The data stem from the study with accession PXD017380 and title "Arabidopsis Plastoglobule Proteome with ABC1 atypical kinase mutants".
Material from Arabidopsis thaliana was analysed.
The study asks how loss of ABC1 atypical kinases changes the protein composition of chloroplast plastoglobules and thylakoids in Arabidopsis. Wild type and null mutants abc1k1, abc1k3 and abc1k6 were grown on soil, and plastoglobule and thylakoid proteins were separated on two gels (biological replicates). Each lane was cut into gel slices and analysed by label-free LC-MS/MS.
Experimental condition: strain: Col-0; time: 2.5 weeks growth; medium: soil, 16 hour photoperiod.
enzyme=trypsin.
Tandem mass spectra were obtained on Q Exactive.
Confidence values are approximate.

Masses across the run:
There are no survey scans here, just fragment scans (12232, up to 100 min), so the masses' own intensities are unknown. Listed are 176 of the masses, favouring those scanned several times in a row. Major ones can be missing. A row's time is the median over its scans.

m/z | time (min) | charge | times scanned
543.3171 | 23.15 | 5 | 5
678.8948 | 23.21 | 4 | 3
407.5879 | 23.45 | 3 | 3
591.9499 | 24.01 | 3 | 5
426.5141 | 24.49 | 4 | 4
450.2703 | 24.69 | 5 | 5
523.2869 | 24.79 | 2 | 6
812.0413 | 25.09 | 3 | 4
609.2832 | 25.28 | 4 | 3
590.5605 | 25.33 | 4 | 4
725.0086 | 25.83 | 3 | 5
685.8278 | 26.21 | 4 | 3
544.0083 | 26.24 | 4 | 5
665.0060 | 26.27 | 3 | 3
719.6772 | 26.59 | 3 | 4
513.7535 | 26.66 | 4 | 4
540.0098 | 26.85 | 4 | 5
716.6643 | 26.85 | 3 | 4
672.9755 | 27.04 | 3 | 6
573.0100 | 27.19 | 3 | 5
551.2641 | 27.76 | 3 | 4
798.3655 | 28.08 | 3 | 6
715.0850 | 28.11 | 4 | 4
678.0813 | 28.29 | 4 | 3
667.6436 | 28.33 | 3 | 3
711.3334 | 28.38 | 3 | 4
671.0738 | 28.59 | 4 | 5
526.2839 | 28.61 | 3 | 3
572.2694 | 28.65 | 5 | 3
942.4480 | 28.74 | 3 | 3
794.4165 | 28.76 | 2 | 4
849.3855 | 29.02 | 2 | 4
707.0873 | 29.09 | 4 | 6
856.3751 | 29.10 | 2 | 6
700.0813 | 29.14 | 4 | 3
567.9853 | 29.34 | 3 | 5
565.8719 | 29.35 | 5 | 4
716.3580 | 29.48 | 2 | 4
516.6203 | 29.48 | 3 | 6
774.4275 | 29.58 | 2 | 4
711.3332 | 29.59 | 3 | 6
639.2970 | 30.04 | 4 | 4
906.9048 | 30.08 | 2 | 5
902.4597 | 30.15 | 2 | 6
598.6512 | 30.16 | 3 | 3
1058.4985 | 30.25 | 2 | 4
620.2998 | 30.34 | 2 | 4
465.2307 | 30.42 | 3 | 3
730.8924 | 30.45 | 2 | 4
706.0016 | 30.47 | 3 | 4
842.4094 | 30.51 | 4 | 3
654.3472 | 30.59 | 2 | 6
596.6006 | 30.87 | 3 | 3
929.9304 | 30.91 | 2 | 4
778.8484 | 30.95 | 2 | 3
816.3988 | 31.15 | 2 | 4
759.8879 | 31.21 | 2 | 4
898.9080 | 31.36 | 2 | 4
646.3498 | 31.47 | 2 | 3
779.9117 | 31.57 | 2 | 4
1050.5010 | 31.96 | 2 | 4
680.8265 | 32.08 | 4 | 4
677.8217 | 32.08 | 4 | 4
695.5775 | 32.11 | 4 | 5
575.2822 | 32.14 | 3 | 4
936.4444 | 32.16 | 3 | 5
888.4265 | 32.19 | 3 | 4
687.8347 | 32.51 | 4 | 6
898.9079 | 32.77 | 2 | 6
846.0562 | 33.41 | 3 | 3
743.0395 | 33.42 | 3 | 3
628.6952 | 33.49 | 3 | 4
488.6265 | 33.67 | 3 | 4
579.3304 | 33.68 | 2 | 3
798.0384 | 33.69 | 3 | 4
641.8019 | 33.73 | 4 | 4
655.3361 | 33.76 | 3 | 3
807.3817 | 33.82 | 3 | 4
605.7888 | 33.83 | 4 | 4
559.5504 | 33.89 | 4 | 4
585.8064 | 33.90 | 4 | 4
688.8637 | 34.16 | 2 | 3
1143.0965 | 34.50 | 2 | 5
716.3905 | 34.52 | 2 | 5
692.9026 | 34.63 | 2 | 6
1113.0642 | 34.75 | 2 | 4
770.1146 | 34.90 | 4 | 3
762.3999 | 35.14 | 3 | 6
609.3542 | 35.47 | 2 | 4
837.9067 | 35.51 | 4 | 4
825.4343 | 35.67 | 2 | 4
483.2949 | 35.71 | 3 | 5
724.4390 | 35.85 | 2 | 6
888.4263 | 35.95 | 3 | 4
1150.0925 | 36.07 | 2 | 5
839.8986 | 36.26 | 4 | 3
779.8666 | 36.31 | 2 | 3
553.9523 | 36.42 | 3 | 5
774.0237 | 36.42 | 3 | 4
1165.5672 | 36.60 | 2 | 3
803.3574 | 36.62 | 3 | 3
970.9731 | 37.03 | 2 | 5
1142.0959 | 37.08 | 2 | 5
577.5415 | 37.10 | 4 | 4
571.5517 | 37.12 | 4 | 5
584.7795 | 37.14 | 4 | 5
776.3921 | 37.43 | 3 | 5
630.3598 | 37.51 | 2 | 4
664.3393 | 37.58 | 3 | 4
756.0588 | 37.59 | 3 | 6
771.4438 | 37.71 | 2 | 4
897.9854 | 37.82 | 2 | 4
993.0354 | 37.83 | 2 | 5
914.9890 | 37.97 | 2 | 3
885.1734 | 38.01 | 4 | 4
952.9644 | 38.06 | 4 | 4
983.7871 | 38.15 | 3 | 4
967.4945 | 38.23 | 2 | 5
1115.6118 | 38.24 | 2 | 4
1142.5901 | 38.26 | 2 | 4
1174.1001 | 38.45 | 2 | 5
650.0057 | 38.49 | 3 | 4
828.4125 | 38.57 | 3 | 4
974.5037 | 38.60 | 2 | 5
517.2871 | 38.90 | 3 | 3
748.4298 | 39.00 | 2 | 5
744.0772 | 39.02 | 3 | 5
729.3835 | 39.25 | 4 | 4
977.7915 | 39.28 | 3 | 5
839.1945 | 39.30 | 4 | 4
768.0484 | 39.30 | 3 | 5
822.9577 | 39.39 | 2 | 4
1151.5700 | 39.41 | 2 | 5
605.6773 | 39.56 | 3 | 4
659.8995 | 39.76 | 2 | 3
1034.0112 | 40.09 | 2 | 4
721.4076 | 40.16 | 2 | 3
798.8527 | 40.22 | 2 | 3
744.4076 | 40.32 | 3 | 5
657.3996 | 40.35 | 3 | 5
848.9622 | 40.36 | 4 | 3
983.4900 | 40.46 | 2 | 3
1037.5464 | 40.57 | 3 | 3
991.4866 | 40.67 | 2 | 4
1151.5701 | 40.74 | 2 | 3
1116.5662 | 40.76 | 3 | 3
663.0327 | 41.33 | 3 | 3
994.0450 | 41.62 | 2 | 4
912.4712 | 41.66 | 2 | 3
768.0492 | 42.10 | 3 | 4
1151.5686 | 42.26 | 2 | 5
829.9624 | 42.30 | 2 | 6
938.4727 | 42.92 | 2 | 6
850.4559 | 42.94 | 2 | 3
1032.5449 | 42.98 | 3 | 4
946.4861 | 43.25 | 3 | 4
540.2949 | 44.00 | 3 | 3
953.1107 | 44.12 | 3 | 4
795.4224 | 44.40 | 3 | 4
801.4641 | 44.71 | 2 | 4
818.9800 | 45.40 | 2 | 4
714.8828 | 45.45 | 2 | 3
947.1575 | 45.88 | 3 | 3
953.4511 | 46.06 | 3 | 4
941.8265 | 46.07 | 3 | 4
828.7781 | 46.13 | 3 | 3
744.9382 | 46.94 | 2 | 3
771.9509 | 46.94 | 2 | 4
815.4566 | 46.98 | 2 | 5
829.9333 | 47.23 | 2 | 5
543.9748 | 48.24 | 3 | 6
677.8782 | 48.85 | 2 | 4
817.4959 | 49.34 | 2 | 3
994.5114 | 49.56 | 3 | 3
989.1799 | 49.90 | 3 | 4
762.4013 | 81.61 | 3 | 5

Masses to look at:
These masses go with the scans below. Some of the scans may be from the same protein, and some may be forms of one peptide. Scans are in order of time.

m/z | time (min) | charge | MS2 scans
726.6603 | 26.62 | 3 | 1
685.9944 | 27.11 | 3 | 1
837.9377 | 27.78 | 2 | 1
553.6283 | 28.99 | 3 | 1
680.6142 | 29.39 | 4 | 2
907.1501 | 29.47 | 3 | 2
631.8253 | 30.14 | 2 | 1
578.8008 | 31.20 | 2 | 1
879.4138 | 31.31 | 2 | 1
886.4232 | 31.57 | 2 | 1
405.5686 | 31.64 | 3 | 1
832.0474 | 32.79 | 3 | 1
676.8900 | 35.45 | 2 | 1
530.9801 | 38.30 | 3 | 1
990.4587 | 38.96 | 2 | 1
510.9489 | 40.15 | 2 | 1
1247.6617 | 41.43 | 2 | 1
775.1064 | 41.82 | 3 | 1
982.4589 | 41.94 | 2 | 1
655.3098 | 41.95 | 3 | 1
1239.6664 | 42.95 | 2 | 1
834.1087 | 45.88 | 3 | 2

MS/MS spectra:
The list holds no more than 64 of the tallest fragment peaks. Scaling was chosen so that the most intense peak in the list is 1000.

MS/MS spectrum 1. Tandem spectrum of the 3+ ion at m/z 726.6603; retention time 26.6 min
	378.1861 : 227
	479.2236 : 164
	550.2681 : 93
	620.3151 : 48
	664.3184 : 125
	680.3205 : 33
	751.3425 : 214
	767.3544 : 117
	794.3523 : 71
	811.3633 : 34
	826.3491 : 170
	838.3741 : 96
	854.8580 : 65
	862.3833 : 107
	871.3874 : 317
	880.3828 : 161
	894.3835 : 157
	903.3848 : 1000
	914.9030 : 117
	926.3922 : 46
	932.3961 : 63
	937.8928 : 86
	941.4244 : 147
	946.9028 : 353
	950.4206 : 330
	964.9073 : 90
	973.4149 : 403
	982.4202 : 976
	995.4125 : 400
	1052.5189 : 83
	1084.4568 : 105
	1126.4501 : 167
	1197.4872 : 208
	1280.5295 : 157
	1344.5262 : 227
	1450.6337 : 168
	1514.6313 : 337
Fragment assignments: y4 479.22 | y5 550.27 | y7 751.34 | y15-64(2+) 794.35 | y15(2+) 826.35 | y16(2+) 854.86 | y17-64(2+) 871.39 | y8 880.38 | y17-18(2+) 894.38 | y17(2+) 903.38 | y18-64(2+) 914.90 | y18-18(2+) 937.89 | y18(2+) 946.90 | y19-64(2+) 950.42 | y19-18(2+) 973.41 | y19(2+) 982.42 | y9 995.41 | b11 1052.52 | y10 1126.45 | y11 1197.49 | y12-64 1280.53 | y12 1344.53 | y14-64 1450.63
Top hit: TIASPGHGIM[Oxidation]AMDESNATC[Propionamide]GK
Estimated probability: 0.70
Protein: Fructose-bisphosphate aldolase 1, chloroplastic (FBA1, Q9SJU4), if the peptide is right

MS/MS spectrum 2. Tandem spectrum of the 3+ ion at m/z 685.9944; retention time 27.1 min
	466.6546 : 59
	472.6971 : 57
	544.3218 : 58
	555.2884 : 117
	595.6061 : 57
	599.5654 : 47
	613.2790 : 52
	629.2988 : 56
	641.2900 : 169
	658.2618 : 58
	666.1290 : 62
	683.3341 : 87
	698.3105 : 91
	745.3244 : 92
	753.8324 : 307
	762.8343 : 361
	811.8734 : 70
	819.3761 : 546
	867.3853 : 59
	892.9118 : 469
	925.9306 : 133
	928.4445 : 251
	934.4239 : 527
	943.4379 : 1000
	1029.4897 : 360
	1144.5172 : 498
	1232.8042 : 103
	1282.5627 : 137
Fragment assignments: y4 555.29 | y15(3+) 595.61 | y11(2+) 641.29 | y5 683.33 | y12(2+) 698.31 | y13-18(2+) 753.83 | y13(2+) 762.83 | y14(2+) 819.38 | y15(2+) 892.91 | y8 928.44 | y16-18(2+) 934.42 | y16(2+) 943.44 | y9 1029.49 | y10 1144.52
Top hit: AVTFIENHDTGSTQGHWR
Estimated probability: 0.99
Protein: Alpha-amylase 3, chloroplastic (AMY3, Q94A41)

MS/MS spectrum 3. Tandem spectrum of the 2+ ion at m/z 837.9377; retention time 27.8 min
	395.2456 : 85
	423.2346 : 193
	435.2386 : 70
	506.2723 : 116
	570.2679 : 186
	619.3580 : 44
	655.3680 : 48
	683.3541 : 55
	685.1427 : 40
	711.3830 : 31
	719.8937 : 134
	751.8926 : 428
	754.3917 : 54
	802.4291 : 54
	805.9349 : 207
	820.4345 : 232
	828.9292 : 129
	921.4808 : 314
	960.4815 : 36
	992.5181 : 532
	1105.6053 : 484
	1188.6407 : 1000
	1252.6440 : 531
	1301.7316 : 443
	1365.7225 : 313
Fragment assignments: b4 423.23 | y3 435.24 | y4 506.27 | b5 570.27 | b6-64 619.36 | b6 683.35 | y14-64(2+) 719.89 | y14(2+) 751.89 | b7 754.39 | y15(2+) 802.43 | prec-64(2+) 805.93 | y8 820.43 | prec-18(2+) 828.93 | y9 921.48 | y10 992.52 | y11 1105.61 | y12-64 1188.64 | y12 1252.64 | y13-64 1301.73 | y13 1365.72
Top hit: ATHIM[Oxidation]IATGTGVAPYR
Estimated probability: 0.99
Protein: Ferredoxin--NADP reductase, root isozyme 1, chloroplastic (RFNR1, Q9M0V6) (or a close relative)

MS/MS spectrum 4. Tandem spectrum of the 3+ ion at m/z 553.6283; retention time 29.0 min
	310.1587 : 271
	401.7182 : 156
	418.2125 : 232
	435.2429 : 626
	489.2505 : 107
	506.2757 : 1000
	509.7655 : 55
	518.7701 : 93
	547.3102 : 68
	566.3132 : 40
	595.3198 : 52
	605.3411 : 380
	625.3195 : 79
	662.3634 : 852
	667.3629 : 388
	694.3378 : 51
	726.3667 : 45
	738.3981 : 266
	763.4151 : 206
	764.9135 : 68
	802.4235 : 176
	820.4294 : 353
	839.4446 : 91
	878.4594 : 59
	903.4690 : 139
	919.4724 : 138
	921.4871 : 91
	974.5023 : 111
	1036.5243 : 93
Against scan 3, the neutral mass is about 16.00 Da lighter. The peaks in common include scan 3's y3, y4, y8 and y9. Shifted by that mass: that scan's b6 to 667.36, b7 to 738.40.
Fragment assignments: y8-18(2+) 401.72 | y3-17 418.21 | y3 435.24 | y4-17 489.25 | y4 506.28 | b11-18(2+) 518.77 | y5 605.34 | y6 662.36 | b6 667.36 | b7 738.40 | y7 763.42 | y8-18 802.42 | y8 820.43 | b8 839.44 | b9-18 878.46 | y9-18 903.47 | y9 921.49 | y10-18 974.50 | b11-18 1036.52
Top hit: ATHIMIATGTGVAPYR
Estimated probability: 0.99
Protein: Ferredoxin--NADP reductase, root isozyme 1, chloroplastic (RFNR1, Q9M0V6) (or a close relative)

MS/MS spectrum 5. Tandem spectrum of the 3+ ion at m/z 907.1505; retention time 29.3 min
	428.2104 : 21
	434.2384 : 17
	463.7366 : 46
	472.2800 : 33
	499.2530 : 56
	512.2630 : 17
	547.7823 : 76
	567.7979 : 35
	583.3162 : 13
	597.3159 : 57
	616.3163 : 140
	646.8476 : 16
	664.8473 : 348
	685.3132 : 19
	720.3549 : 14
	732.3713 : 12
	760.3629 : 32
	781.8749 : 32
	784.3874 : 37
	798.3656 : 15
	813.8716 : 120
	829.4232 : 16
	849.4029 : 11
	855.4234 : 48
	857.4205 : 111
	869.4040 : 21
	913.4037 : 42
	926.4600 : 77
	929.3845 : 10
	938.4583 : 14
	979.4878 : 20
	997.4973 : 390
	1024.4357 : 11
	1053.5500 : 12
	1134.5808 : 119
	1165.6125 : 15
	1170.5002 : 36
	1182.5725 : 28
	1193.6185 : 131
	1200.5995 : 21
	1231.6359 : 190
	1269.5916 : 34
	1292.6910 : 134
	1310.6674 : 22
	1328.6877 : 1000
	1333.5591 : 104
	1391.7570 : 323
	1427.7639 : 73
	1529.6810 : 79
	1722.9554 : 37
Fragment assignments: b9(2+) 428.21 | b10(2+) 463.74 | y4 472.28 | b11(2+) 499.25 | b12(2+) 547.78 | y10(2+) 567.80 | b13(2+) 597.32 | y11(2+) 616.32 | b14(2+) 646.85 | y12(2+) 664.85 | b7 685.31 | b8 784.39 | b9 855.42 | b10 926.46 | y8 938.46 | b11-18 979.49 | b11 997.50 | y10 1134.58 | b13 1193.62 | y11 1231.64 | b14 1292.69 | y12-18 1310.67 | y12 1328.69 | b15 1391.76 | y13 1427.76 | y16 1722.96
Top hit: KPEDGSAVAAAPVVVPPPVEEAHPVEK
Estimated probability: 0.99
Protein: Dehydrin ERD14 (ERD14, P42763)

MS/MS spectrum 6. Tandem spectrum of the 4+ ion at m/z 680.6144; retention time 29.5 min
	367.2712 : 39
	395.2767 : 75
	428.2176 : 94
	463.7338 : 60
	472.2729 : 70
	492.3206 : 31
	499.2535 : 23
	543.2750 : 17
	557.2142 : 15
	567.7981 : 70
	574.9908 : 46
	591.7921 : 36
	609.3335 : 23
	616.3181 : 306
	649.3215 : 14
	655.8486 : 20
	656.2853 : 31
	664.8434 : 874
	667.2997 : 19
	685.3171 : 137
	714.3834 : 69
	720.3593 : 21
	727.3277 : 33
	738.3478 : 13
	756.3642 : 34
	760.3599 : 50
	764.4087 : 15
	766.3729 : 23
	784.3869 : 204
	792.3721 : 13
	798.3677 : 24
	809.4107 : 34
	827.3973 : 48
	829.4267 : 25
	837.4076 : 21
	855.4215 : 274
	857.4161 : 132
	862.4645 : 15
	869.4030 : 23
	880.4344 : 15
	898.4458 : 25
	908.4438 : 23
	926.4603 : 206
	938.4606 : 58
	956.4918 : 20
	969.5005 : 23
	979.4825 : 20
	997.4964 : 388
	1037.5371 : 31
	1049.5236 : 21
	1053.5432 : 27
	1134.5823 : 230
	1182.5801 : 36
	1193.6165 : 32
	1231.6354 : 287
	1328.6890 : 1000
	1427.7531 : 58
Same neutral mass as scan 5, in a different charge state and at about the same time. Shared peaks include scan 5's y8, y10, y10(2+), y11, y11(2+), y12, y12(2+) and y13.
Fragment assignments: b9(2+) 428.22 | b10(2+) 463.73 | y4 472.27 | int(PVVVP) 492.32 | b11(2+) 499.25 | y10(2+) 567.80 | y16(3+) 574.99 | y5 609.33 | y11(2+) 616.32 | int(PPPVEE) 649.32 | y12-18(2+) 655.85 | y12(2+) 664.84 | b7-18 667.30 | b7 685.32 | y13(2+) 714.38 | b8-18 766.37 | b8 784.39 | y7 809.41 | b9-18 837.41 | b9 855.42 | b10-18 908.44 | b10 926.46 | y8 938.46 | a11 969.50 | b11-18 979.48 | b11 997.50 | y9 1037.54 | y10 1134.58 | b13 1193.62 | y11 1231.64 | y12 1328.69 | y13 1427.75
Top hit: KPEDGSAVAAAPVVVPPPVEEAHPVEK
Estimated probability: 0.99
Protein: Dehydrin ERD14 (ERD14, P42763)

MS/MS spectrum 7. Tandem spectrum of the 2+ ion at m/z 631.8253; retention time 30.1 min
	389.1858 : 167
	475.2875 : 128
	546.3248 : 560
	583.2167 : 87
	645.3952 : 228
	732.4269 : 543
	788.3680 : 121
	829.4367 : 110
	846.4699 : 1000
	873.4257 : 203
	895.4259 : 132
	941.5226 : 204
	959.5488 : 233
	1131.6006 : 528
Fragment assignments: y4 475.29 | y5 546.32 | y6 645.40 | y7 732.43 | b8 788.37 | y8-17 829.44 | y8 846.47 | y9 959.55 | y11 1131.60
Top hit: MGDLNSVAQISK
Estimated probability: 0.99
Protein: UV-B-induced protein At3g17800, chloroplastic (At3g17800, Q9LVJ0)

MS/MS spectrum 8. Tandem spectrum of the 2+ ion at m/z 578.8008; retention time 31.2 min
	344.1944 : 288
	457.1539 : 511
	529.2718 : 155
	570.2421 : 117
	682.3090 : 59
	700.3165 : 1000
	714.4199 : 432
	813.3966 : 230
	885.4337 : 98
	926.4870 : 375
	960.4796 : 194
Fragment assignments: b3 344.19 | int(PEDD) 457.15 | y9(2+) 529.27 | y6-18 682.31 | y6 700.32 | y7 813.40 | y8 926.49
Top hit: VMLLPEDDPK
Estimated probability: 0.90
Protein: Ferredoxin--NADP reductase, root isozyme 1, chloroplastic (RFNR1, Q9M0V6)

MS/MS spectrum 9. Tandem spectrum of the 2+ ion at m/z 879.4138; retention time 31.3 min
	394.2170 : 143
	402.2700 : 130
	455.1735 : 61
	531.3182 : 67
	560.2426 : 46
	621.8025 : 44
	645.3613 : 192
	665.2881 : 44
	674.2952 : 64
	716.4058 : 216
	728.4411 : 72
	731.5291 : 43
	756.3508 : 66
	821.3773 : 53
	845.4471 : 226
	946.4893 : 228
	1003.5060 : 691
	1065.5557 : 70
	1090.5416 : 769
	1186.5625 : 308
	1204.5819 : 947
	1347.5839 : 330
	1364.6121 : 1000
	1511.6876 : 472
Fragment assignments: b3 394.22 | y4 402.27 | y5 531.32 | y6 645.36 | y13-17(2+) 674.30 | y7 716.41 | y14(2+) 756.35 | y15-17(2+) 821.38 | y8 845.45 | y9 946.49 | y10 1003.51 | y11 1090.54 | y12-18 1186.56 | y12 1204.58 | y13-17 1347.58 | y13 1364.61 | y14 1511.69
Top hit: VFFC[Carbamidomethyl]NSGTEANEAAIK
Estimated probability: 0.99
Protein: Acetylornithine aminotransferase, chloroplastic/mitochondrial (WIN1, Q9M8M7)

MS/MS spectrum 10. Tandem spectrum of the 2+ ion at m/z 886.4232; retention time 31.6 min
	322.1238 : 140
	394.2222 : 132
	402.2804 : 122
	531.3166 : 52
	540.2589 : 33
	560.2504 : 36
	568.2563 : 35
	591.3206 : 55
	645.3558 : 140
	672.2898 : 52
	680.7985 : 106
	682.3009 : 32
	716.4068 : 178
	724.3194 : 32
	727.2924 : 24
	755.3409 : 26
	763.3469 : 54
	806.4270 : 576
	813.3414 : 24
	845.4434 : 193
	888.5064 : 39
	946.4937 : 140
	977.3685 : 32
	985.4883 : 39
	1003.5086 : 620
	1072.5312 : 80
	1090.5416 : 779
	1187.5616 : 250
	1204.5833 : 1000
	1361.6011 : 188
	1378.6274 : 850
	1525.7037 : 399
Relative to scan 9, this peptide measures about 14.02 Da heavier. Shared peaks include that scan's y5, y6, y7, y8, y9, y10, y11 and y12. Shifted by that mass, divided by the ion's charge: that scan's y13 to 1378.63, y14 to 1525.70, y14(2+) to 763.35.
Fragment assignments: int(FC[Propionamide]) 322.12 | y5 531.32 | b4 568.26 | y6 645.36 | y13-18(2+) 680.80 | b5 682.30 | y7 716.41 | y14(2+) 763.35 | y8 845.44 | y9 946.49 | y10-18 985.49 | y10 1003.51 | y11-18 1072.53 | y11 1090.54 | y12-17 1187.56 | y12 1204.58 | y13-17 1361.60 | y13 1378.63 | y14 1525.70
Top hit: VFFC[Propionamide]NSGTEANEAAIK
Estimated probability: 0.90
Protein: Acetylornithine aminotransferase, chloroplastic/mitochondrial (WIN1, Q9M8M7)

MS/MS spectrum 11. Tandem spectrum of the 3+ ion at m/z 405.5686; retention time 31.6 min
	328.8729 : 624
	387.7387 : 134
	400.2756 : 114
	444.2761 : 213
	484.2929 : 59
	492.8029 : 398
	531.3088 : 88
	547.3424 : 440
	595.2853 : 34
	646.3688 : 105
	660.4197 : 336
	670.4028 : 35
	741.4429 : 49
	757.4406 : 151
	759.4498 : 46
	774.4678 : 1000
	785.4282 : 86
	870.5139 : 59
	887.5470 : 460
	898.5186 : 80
Fragment assignments: y8(3+) 328.87 | y6(2+) 387.74 | y7(2+) 444.28 | y8-17(2+) 484.29 | y8(2+) 492.80 | y4 547.34 | y5 660.42 | int(PLNLFR) 741.44 | y6-17 757.44 | y6 774.47 | y7-17 870.51 | y7 887.55
Top hit: ETPLNLFRPK
Estimated probability: 0.99
Protein: Ferredoxin--NADP reductase, root isozyme 1, chloroplastic (RFNR1, Q9M0V6)

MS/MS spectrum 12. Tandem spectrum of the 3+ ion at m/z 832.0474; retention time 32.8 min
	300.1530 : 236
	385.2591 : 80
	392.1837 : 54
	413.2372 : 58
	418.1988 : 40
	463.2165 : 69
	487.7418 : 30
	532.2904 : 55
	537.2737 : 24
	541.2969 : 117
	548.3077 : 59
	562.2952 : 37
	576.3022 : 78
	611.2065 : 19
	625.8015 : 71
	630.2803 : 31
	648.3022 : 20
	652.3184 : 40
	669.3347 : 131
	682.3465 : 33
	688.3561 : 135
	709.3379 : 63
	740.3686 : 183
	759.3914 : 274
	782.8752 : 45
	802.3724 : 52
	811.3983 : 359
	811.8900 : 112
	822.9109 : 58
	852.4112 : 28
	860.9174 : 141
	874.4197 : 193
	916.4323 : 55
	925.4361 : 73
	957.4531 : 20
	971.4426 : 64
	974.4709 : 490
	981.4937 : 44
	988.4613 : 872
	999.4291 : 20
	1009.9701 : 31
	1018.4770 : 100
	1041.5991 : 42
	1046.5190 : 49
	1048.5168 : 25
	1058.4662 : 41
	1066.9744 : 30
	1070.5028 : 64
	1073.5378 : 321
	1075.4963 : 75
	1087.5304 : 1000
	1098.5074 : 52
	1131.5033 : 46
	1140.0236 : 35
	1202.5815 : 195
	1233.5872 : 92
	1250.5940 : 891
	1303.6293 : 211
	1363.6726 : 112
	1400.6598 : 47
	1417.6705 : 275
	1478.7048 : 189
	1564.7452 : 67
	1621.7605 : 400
Fragment assignments: int(EVY) 392.18 | int(EVYA) 463.22 | y8(2+) 487.74 | y9(2+) 537.27 | y11(2+) 652.32 | y5 669.33 | y12(2+) 709.34 | y6 740.37 | y13(2+) 782.88 | y14-18(2+) 802.37 | y7 811.40 | y15-17(2+) 852.41 | y15(2+) 860.92 | y16-18(2+) 916.43 | y16(2+) 925.44 | y8-17 957.45 | y8 974.47 | y18-17(2+) 1009.97 | y18(2+) 1018.48 | y19-17(2+) 1066.97 | y9 1073.54 | y19(2+) 1075.50 | y20-17(2+) 1131.50 | y20(2+) 1140.02 | y10 1202.58 | y11 1303.63 | y12-17 1400.66 | y12 1417.67 | y13 1564.75 | y14 1621.76
Top hit: TNENGEEVGFNTEVYAAHEIDR
Estimated probability: 0.99
Protein: 3-isopropylmalate dehydrogenase 2, chloroplastic (IMDH2, P93832)

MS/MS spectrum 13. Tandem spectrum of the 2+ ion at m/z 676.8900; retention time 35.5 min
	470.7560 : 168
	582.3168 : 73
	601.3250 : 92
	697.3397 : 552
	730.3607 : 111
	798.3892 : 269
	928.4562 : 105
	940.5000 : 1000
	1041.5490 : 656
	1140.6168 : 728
Fragment assignments: y8(2+) 470.76 | int(PLELE) 582.32 | y5 601.33 | int(PLELED) 697.34 | y6 730.36 | y8 940.50 | y9 1041.55 | y10 1140.62
Top hit: VLVTPLELEDPK
Estimated probability: 0.90
Protein: Ferredoxin--NADP reductase, root isozyme 1, chloroplastic (RFNR1, Q9M0V6)

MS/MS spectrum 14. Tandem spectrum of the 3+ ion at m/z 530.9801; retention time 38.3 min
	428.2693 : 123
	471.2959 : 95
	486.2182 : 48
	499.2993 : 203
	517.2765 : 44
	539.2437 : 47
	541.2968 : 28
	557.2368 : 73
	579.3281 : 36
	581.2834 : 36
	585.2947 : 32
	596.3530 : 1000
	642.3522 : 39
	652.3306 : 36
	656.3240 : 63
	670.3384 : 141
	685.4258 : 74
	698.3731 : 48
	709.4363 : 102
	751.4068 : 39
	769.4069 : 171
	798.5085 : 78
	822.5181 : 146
Fragment assignments: y4 428.27 | y5 499.30 | b6-18 539.24 | y6-17 579.33 | y6 596.35 | b7-18 652.33 | b7 670.34 | y7 709.44 | b8-18 751.41 | b8 769.41 | y8 822.52
Top hit: ALEGADLVIIPAGVPR
Estimated probability: 0.90
Protein: Malate dehydrogenase 1, mitochondrial (At1g53240, Q9ZP06) (or a close relative)

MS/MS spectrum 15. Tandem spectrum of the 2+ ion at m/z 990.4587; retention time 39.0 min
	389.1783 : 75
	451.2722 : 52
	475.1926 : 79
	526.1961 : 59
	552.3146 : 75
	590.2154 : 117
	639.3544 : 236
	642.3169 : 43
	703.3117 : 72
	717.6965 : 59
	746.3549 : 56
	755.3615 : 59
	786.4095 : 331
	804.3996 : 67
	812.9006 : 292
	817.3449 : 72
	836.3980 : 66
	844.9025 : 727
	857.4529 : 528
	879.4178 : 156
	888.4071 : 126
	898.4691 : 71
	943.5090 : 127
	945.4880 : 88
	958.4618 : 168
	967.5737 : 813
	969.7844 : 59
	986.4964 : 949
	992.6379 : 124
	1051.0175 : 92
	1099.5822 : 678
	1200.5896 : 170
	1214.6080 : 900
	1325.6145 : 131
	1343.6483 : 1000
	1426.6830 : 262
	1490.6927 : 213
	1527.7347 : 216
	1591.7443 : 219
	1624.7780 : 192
Fragment assignments: b4 389.18 | y3 451.27 | y4 552.31 | int(PTM[Oxidation]ED) 590.22 | y5 639.35 | y6 786.41 | y14-64(2+) 812.90 | y14-17(2+) 836.40 | y14(2+) 844.90 | y7 857.45 | y15-18(2+) 879.42 | y15(2+) 888.41 | prec-64(2+) 958.46 | y8 986.50 | y9 1099.58 | y10 1214.61 | y11-18 1325.61 | y11 1343.65 | y12-64 1426.68 | y12 1490.69 | y13-64 1527.73 | y13 1591.74
Top hit: FGSPTM[Oxidation]EDIEAFSTIYR
Estimated probability: 0.99
Protein: hypothetical protein (AT9943_LOCUS5713, A0A7G2E7V6)

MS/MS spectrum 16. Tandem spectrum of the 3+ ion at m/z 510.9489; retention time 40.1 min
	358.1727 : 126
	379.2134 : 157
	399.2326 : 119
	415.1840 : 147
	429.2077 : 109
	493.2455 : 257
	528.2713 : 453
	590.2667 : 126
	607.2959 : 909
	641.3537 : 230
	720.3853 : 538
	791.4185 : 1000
Fragment assignments: y3 379.21 | int(EDAV) 415.18 | b4 429.21 | y4 493.25 | b5 528.27 | y5-17 590.27 | y5 607.30 | b6 641.35 | y6 720.39 | y7 791.42
Top hit: IEDAVLVALNNGFR
Estimated probability: 0.99
Protein: 3-isopropylmalate dehydrogenase 2, chloroplastic (IMDH2, P93832)

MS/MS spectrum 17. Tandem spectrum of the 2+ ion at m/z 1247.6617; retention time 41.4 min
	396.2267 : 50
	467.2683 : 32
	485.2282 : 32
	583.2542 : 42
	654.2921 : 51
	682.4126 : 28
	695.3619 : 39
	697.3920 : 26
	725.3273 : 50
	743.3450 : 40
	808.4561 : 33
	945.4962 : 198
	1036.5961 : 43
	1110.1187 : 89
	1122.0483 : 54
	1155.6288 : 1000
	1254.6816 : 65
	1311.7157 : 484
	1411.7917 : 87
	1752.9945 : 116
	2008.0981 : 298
Fragment assignments: int(PIGGA) 396.23 | b6-18 583.25 | b7-18 654.29 | y14-17(2+) 697.39 | b8-18 725.33 | b8 743.35 | y9 945.50 | y11 1155.63 | y12 1254.68 | y13 1311.72 | y21 2008.10
Top hit: EM[Oxidation]PIGGAALDLVGVPLPEETISAAK
Estimated probability: 0.90
Protein: 3-isopropylmalate dehydrogenase 2, chloroplastic (IMDH2, P93832)

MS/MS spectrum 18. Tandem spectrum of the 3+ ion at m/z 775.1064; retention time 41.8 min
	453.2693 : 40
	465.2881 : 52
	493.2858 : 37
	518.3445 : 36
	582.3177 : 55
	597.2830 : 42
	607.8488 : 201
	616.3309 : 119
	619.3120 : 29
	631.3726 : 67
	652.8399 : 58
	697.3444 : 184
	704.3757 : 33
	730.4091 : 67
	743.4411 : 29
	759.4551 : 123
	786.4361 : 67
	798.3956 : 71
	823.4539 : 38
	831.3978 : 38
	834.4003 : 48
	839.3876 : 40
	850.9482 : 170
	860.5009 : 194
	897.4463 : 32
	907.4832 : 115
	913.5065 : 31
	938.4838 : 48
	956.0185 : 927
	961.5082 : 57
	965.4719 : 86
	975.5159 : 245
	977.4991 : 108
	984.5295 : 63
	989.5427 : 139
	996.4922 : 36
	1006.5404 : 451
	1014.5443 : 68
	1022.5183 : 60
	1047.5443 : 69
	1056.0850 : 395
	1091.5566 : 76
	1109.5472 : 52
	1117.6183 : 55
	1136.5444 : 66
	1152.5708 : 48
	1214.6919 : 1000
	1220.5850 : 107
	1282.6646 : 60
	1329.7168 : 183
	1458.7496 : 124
Fragment assignments: int(PLEL) 453.27 | int(PLELE) 582.32 | y10(2+) 607.85 | int(PLELED) 697.34 | y6 759.46 | y13(2+) 786.44 | y14(2+) 850.95 | y7 860.50 | y15(2+) 907.48 | y16(2+) 956.02 | y8 989.54 | y17(2+) 1006.54 | y18(2+) 1056.09 | y10 1214.69 | y11 1329.72 | y12 1458.75
Top hit: VLVTPLELEDPKETPLNLFR
Estimated probability: 0.99
Protein: Ferredoxin--NADP reductase, root isozyme 1, chloroplastic (RFNR1, Q9M0V6)

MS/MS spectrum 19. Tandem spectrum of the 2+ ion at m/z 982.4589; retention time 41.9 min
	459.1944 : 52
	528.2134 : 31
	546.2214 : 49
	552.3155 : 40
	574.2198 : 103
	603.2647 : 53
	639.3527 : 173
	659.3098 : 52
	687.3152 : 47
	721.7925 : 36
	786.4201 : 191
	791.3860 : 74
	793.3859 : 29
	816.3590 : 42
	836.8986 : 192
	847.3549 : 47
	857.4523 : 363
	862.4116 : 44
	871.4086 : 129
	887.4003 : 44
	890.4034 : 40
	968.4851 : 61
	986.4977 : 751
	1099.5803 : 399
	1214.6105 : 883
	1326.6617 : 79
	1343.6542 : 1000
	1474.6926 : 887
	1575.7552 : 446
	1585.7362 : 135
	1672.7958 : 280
Relative to scan 15, this peptide measures about 16.00 Da lighter. Recurring here: scan 15's y4, y5, y6, y7, y8, y9, y10 and y11. Moved by the same mass, divided by the ion's charge: scan 15's y12 to 1474.69, y13 to 1575.76, y14(2+) to 836.90.
Fragment assignments: int(PTME) 459.19 | y4 552.32 | int(PTMED) 574.22 | b6-18 603.26 | y5 639.35 | y6 786.42 | y14(2+) 836.90 | y7 857.45 | y15-18(2+) 871.41 | y8-18 968.49 | y8 986.50 | y9 1099.58 | y10 1214.61 | y11 1343.65 | y12 1474.69 | y13 1575.76 | y14 1672.80
Top hit: FGSPTMEDIEAFSTIYR
Estimated probability: 0.99
Protein: hypothetical protein (AT9943_LOCUS5713, A0A7G2E7V6)

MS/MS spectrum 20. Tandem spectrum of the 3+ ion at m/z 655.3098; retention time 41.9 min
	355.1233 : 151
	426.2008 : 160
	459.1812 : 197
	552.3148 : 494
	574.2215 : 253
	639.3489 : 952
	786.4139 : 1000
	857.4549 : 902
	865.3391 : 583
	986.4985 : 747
Same neutral mass as scan 19, at another charge and at about the same time. Recurring here: scan 19's y4, y5, y6, y7 and y8.
Fragment assignments: y4 552.31 | int(PTMED) 574.22 | y5 639.35 | y6 786.41 | y7 857.45 | b8 865.34 | y8 986.50
Top hit: FGSPTMEDIEAFSTIYR
Estimated probability: 0.90
Protein: hypothetical protein (AT9943_LOCUS5713, A0A7G2E7V6)

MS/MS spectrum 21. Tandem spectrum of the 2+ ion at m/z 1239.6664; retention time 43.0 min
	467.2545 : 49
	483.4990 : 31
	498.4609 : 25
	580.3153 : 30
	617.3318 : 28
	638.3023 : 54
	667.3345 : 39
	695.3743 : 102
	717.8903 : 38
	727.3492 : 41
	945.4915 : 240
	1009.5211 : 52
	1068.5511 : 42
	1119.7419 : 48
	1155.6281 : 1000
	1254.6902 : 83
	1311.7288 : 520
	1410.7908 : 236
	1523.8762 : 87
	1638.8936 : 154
Against scan 17, this peptide measures about 15.99 Da lighter. The peaks in common include scan 17's y9, y11, y12 and y13. Moved by the same mass: scan 17's b8 to 727.35.
Fragment assignments: b7-18 638.30 | int(PLPEET) 667.33 | b8 727.35 | y9 945.49 | b11 1068.55 | y11 1155.63 | y12 1254.69 | y13 1311.73 | y14 1410.79 | y15 1523.88 | y16 1638.89
Top hit: EMPIGGAALDLVGVPLPEETISAAK
Estimated probability: 0.90
Protein: 3-isopropylmalate dehydrogenase 2, chloroplastic (IMDH2, P93832)

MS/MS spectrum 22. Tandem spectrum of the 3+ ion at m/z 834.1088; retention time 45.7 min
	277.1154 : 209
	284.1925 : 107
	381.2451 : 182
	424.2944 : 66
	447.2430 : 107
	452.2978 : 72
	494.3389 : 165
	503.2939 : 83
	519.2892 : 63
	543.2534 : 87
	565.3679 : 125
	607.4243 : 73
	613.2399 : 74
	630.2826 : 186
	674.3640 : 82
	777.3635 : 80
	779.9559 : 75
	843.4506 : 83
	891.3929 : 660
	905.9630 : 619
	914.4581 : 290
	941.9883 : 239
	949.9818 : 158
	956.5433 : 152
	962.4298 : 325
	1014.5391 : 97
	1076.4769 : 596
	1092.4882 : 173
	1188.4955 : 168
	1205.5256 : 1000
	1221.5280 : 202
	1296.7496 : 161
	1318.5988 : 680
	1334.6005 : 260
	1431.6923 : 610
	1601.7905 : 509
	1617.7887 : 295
Fragment assignments: -
Top hit: no reliable match

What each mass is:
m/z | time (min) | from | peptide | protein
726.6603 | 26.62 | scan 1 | TIASPGHGIM[Oxidation]AMDESNATC[Propionamide]GK (uncertain) | FBA1, if the peptide is right
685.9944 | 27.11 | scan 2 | AVTFIENHDTGSTQGHWR | AMY3
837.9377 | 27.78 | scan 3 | ATHIM[Oxidation]IATGTGVAPYR | RFNR1 (or a close relative)
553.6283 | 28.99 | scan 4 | ATHIMIATGTGVAPYR | RFNR1 (or a close relative)
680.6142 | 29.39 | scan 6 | KPEDGSAVAAAPVVVPPPVEEAHPVEK | ERD14
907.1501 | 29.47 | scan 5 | KPEDGSAVAAAPVVVPPPVEEAHPVEK | ERD14
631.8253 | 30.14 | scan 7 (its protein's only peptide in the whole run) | MGDLNSVAQISK | At3g17800 (rests on one peptide)
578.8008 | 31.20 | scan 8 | VMLLPEDDPK | RFNR1
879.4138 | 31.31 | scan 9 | VFFC[Carbamidomethyl]NSGTEANEAAIK | WIN1
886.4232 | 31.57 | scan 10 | VFFC[Propionamide]NSGTEANEAAIK | WIN1
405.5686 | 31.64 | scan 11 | ETPLNLFRPK | RFNR1
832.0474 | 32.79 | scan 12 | TNENGEEVGFNTEVYAAHEIDR | IMDH2
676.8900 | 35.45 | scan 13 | VLVTPLELEDPK | RFNR1
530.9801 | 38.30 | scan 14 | ALEGADLVIIPAGVPR | At1g53240 (or a close relative)
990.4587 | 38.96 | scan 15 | FGSPTM[Oxidation]EDIEAFSTIYR | hypothetical protein (A0A7G2E7V6)
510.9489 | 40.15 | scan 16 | IEDAVLVALNNGFR | IMDH2
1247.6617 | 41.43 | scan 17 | EM[Oxidation]PIGGAALDLVGVPLPEETISAAK | IMDH2
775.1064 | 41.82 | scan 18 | VLVTPLELEDPKETPLNLFR | RFNR1
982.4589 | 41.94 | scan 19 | FGSPTMEDIEAFSTIYR | hypothetical protein (A0A7G2E7V6)
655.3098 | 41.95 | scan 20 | FGSPTMEDIEAFSTIYR | hypothetical protein (A0A7G2E7V6)
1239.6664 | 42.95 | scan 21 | EMPIGGAALDLVGVPLPEETISAAK | IMDH2
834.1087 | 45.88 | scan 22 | unknown | -

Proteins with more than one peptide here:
- Scans 3, 4, 8, 11, 13 and 18: 5 peptides of Ferredoxin--NADP reductase, root isozyme 1, chloroplastic (RFNR1, Q9M0V6). These scans cover residues 72-93 and 218-243 of its 378 residues. 1 of the peptides could also come from a close relative.
- Scans 12, 16, 17 and 21: 3 peptides of 3-isopropylmalate dehydrogenase 2, chloroplastic (IMDH2, P93832). These scans cover residues 80-104, 190-211 and 359-372 of its 405 residues.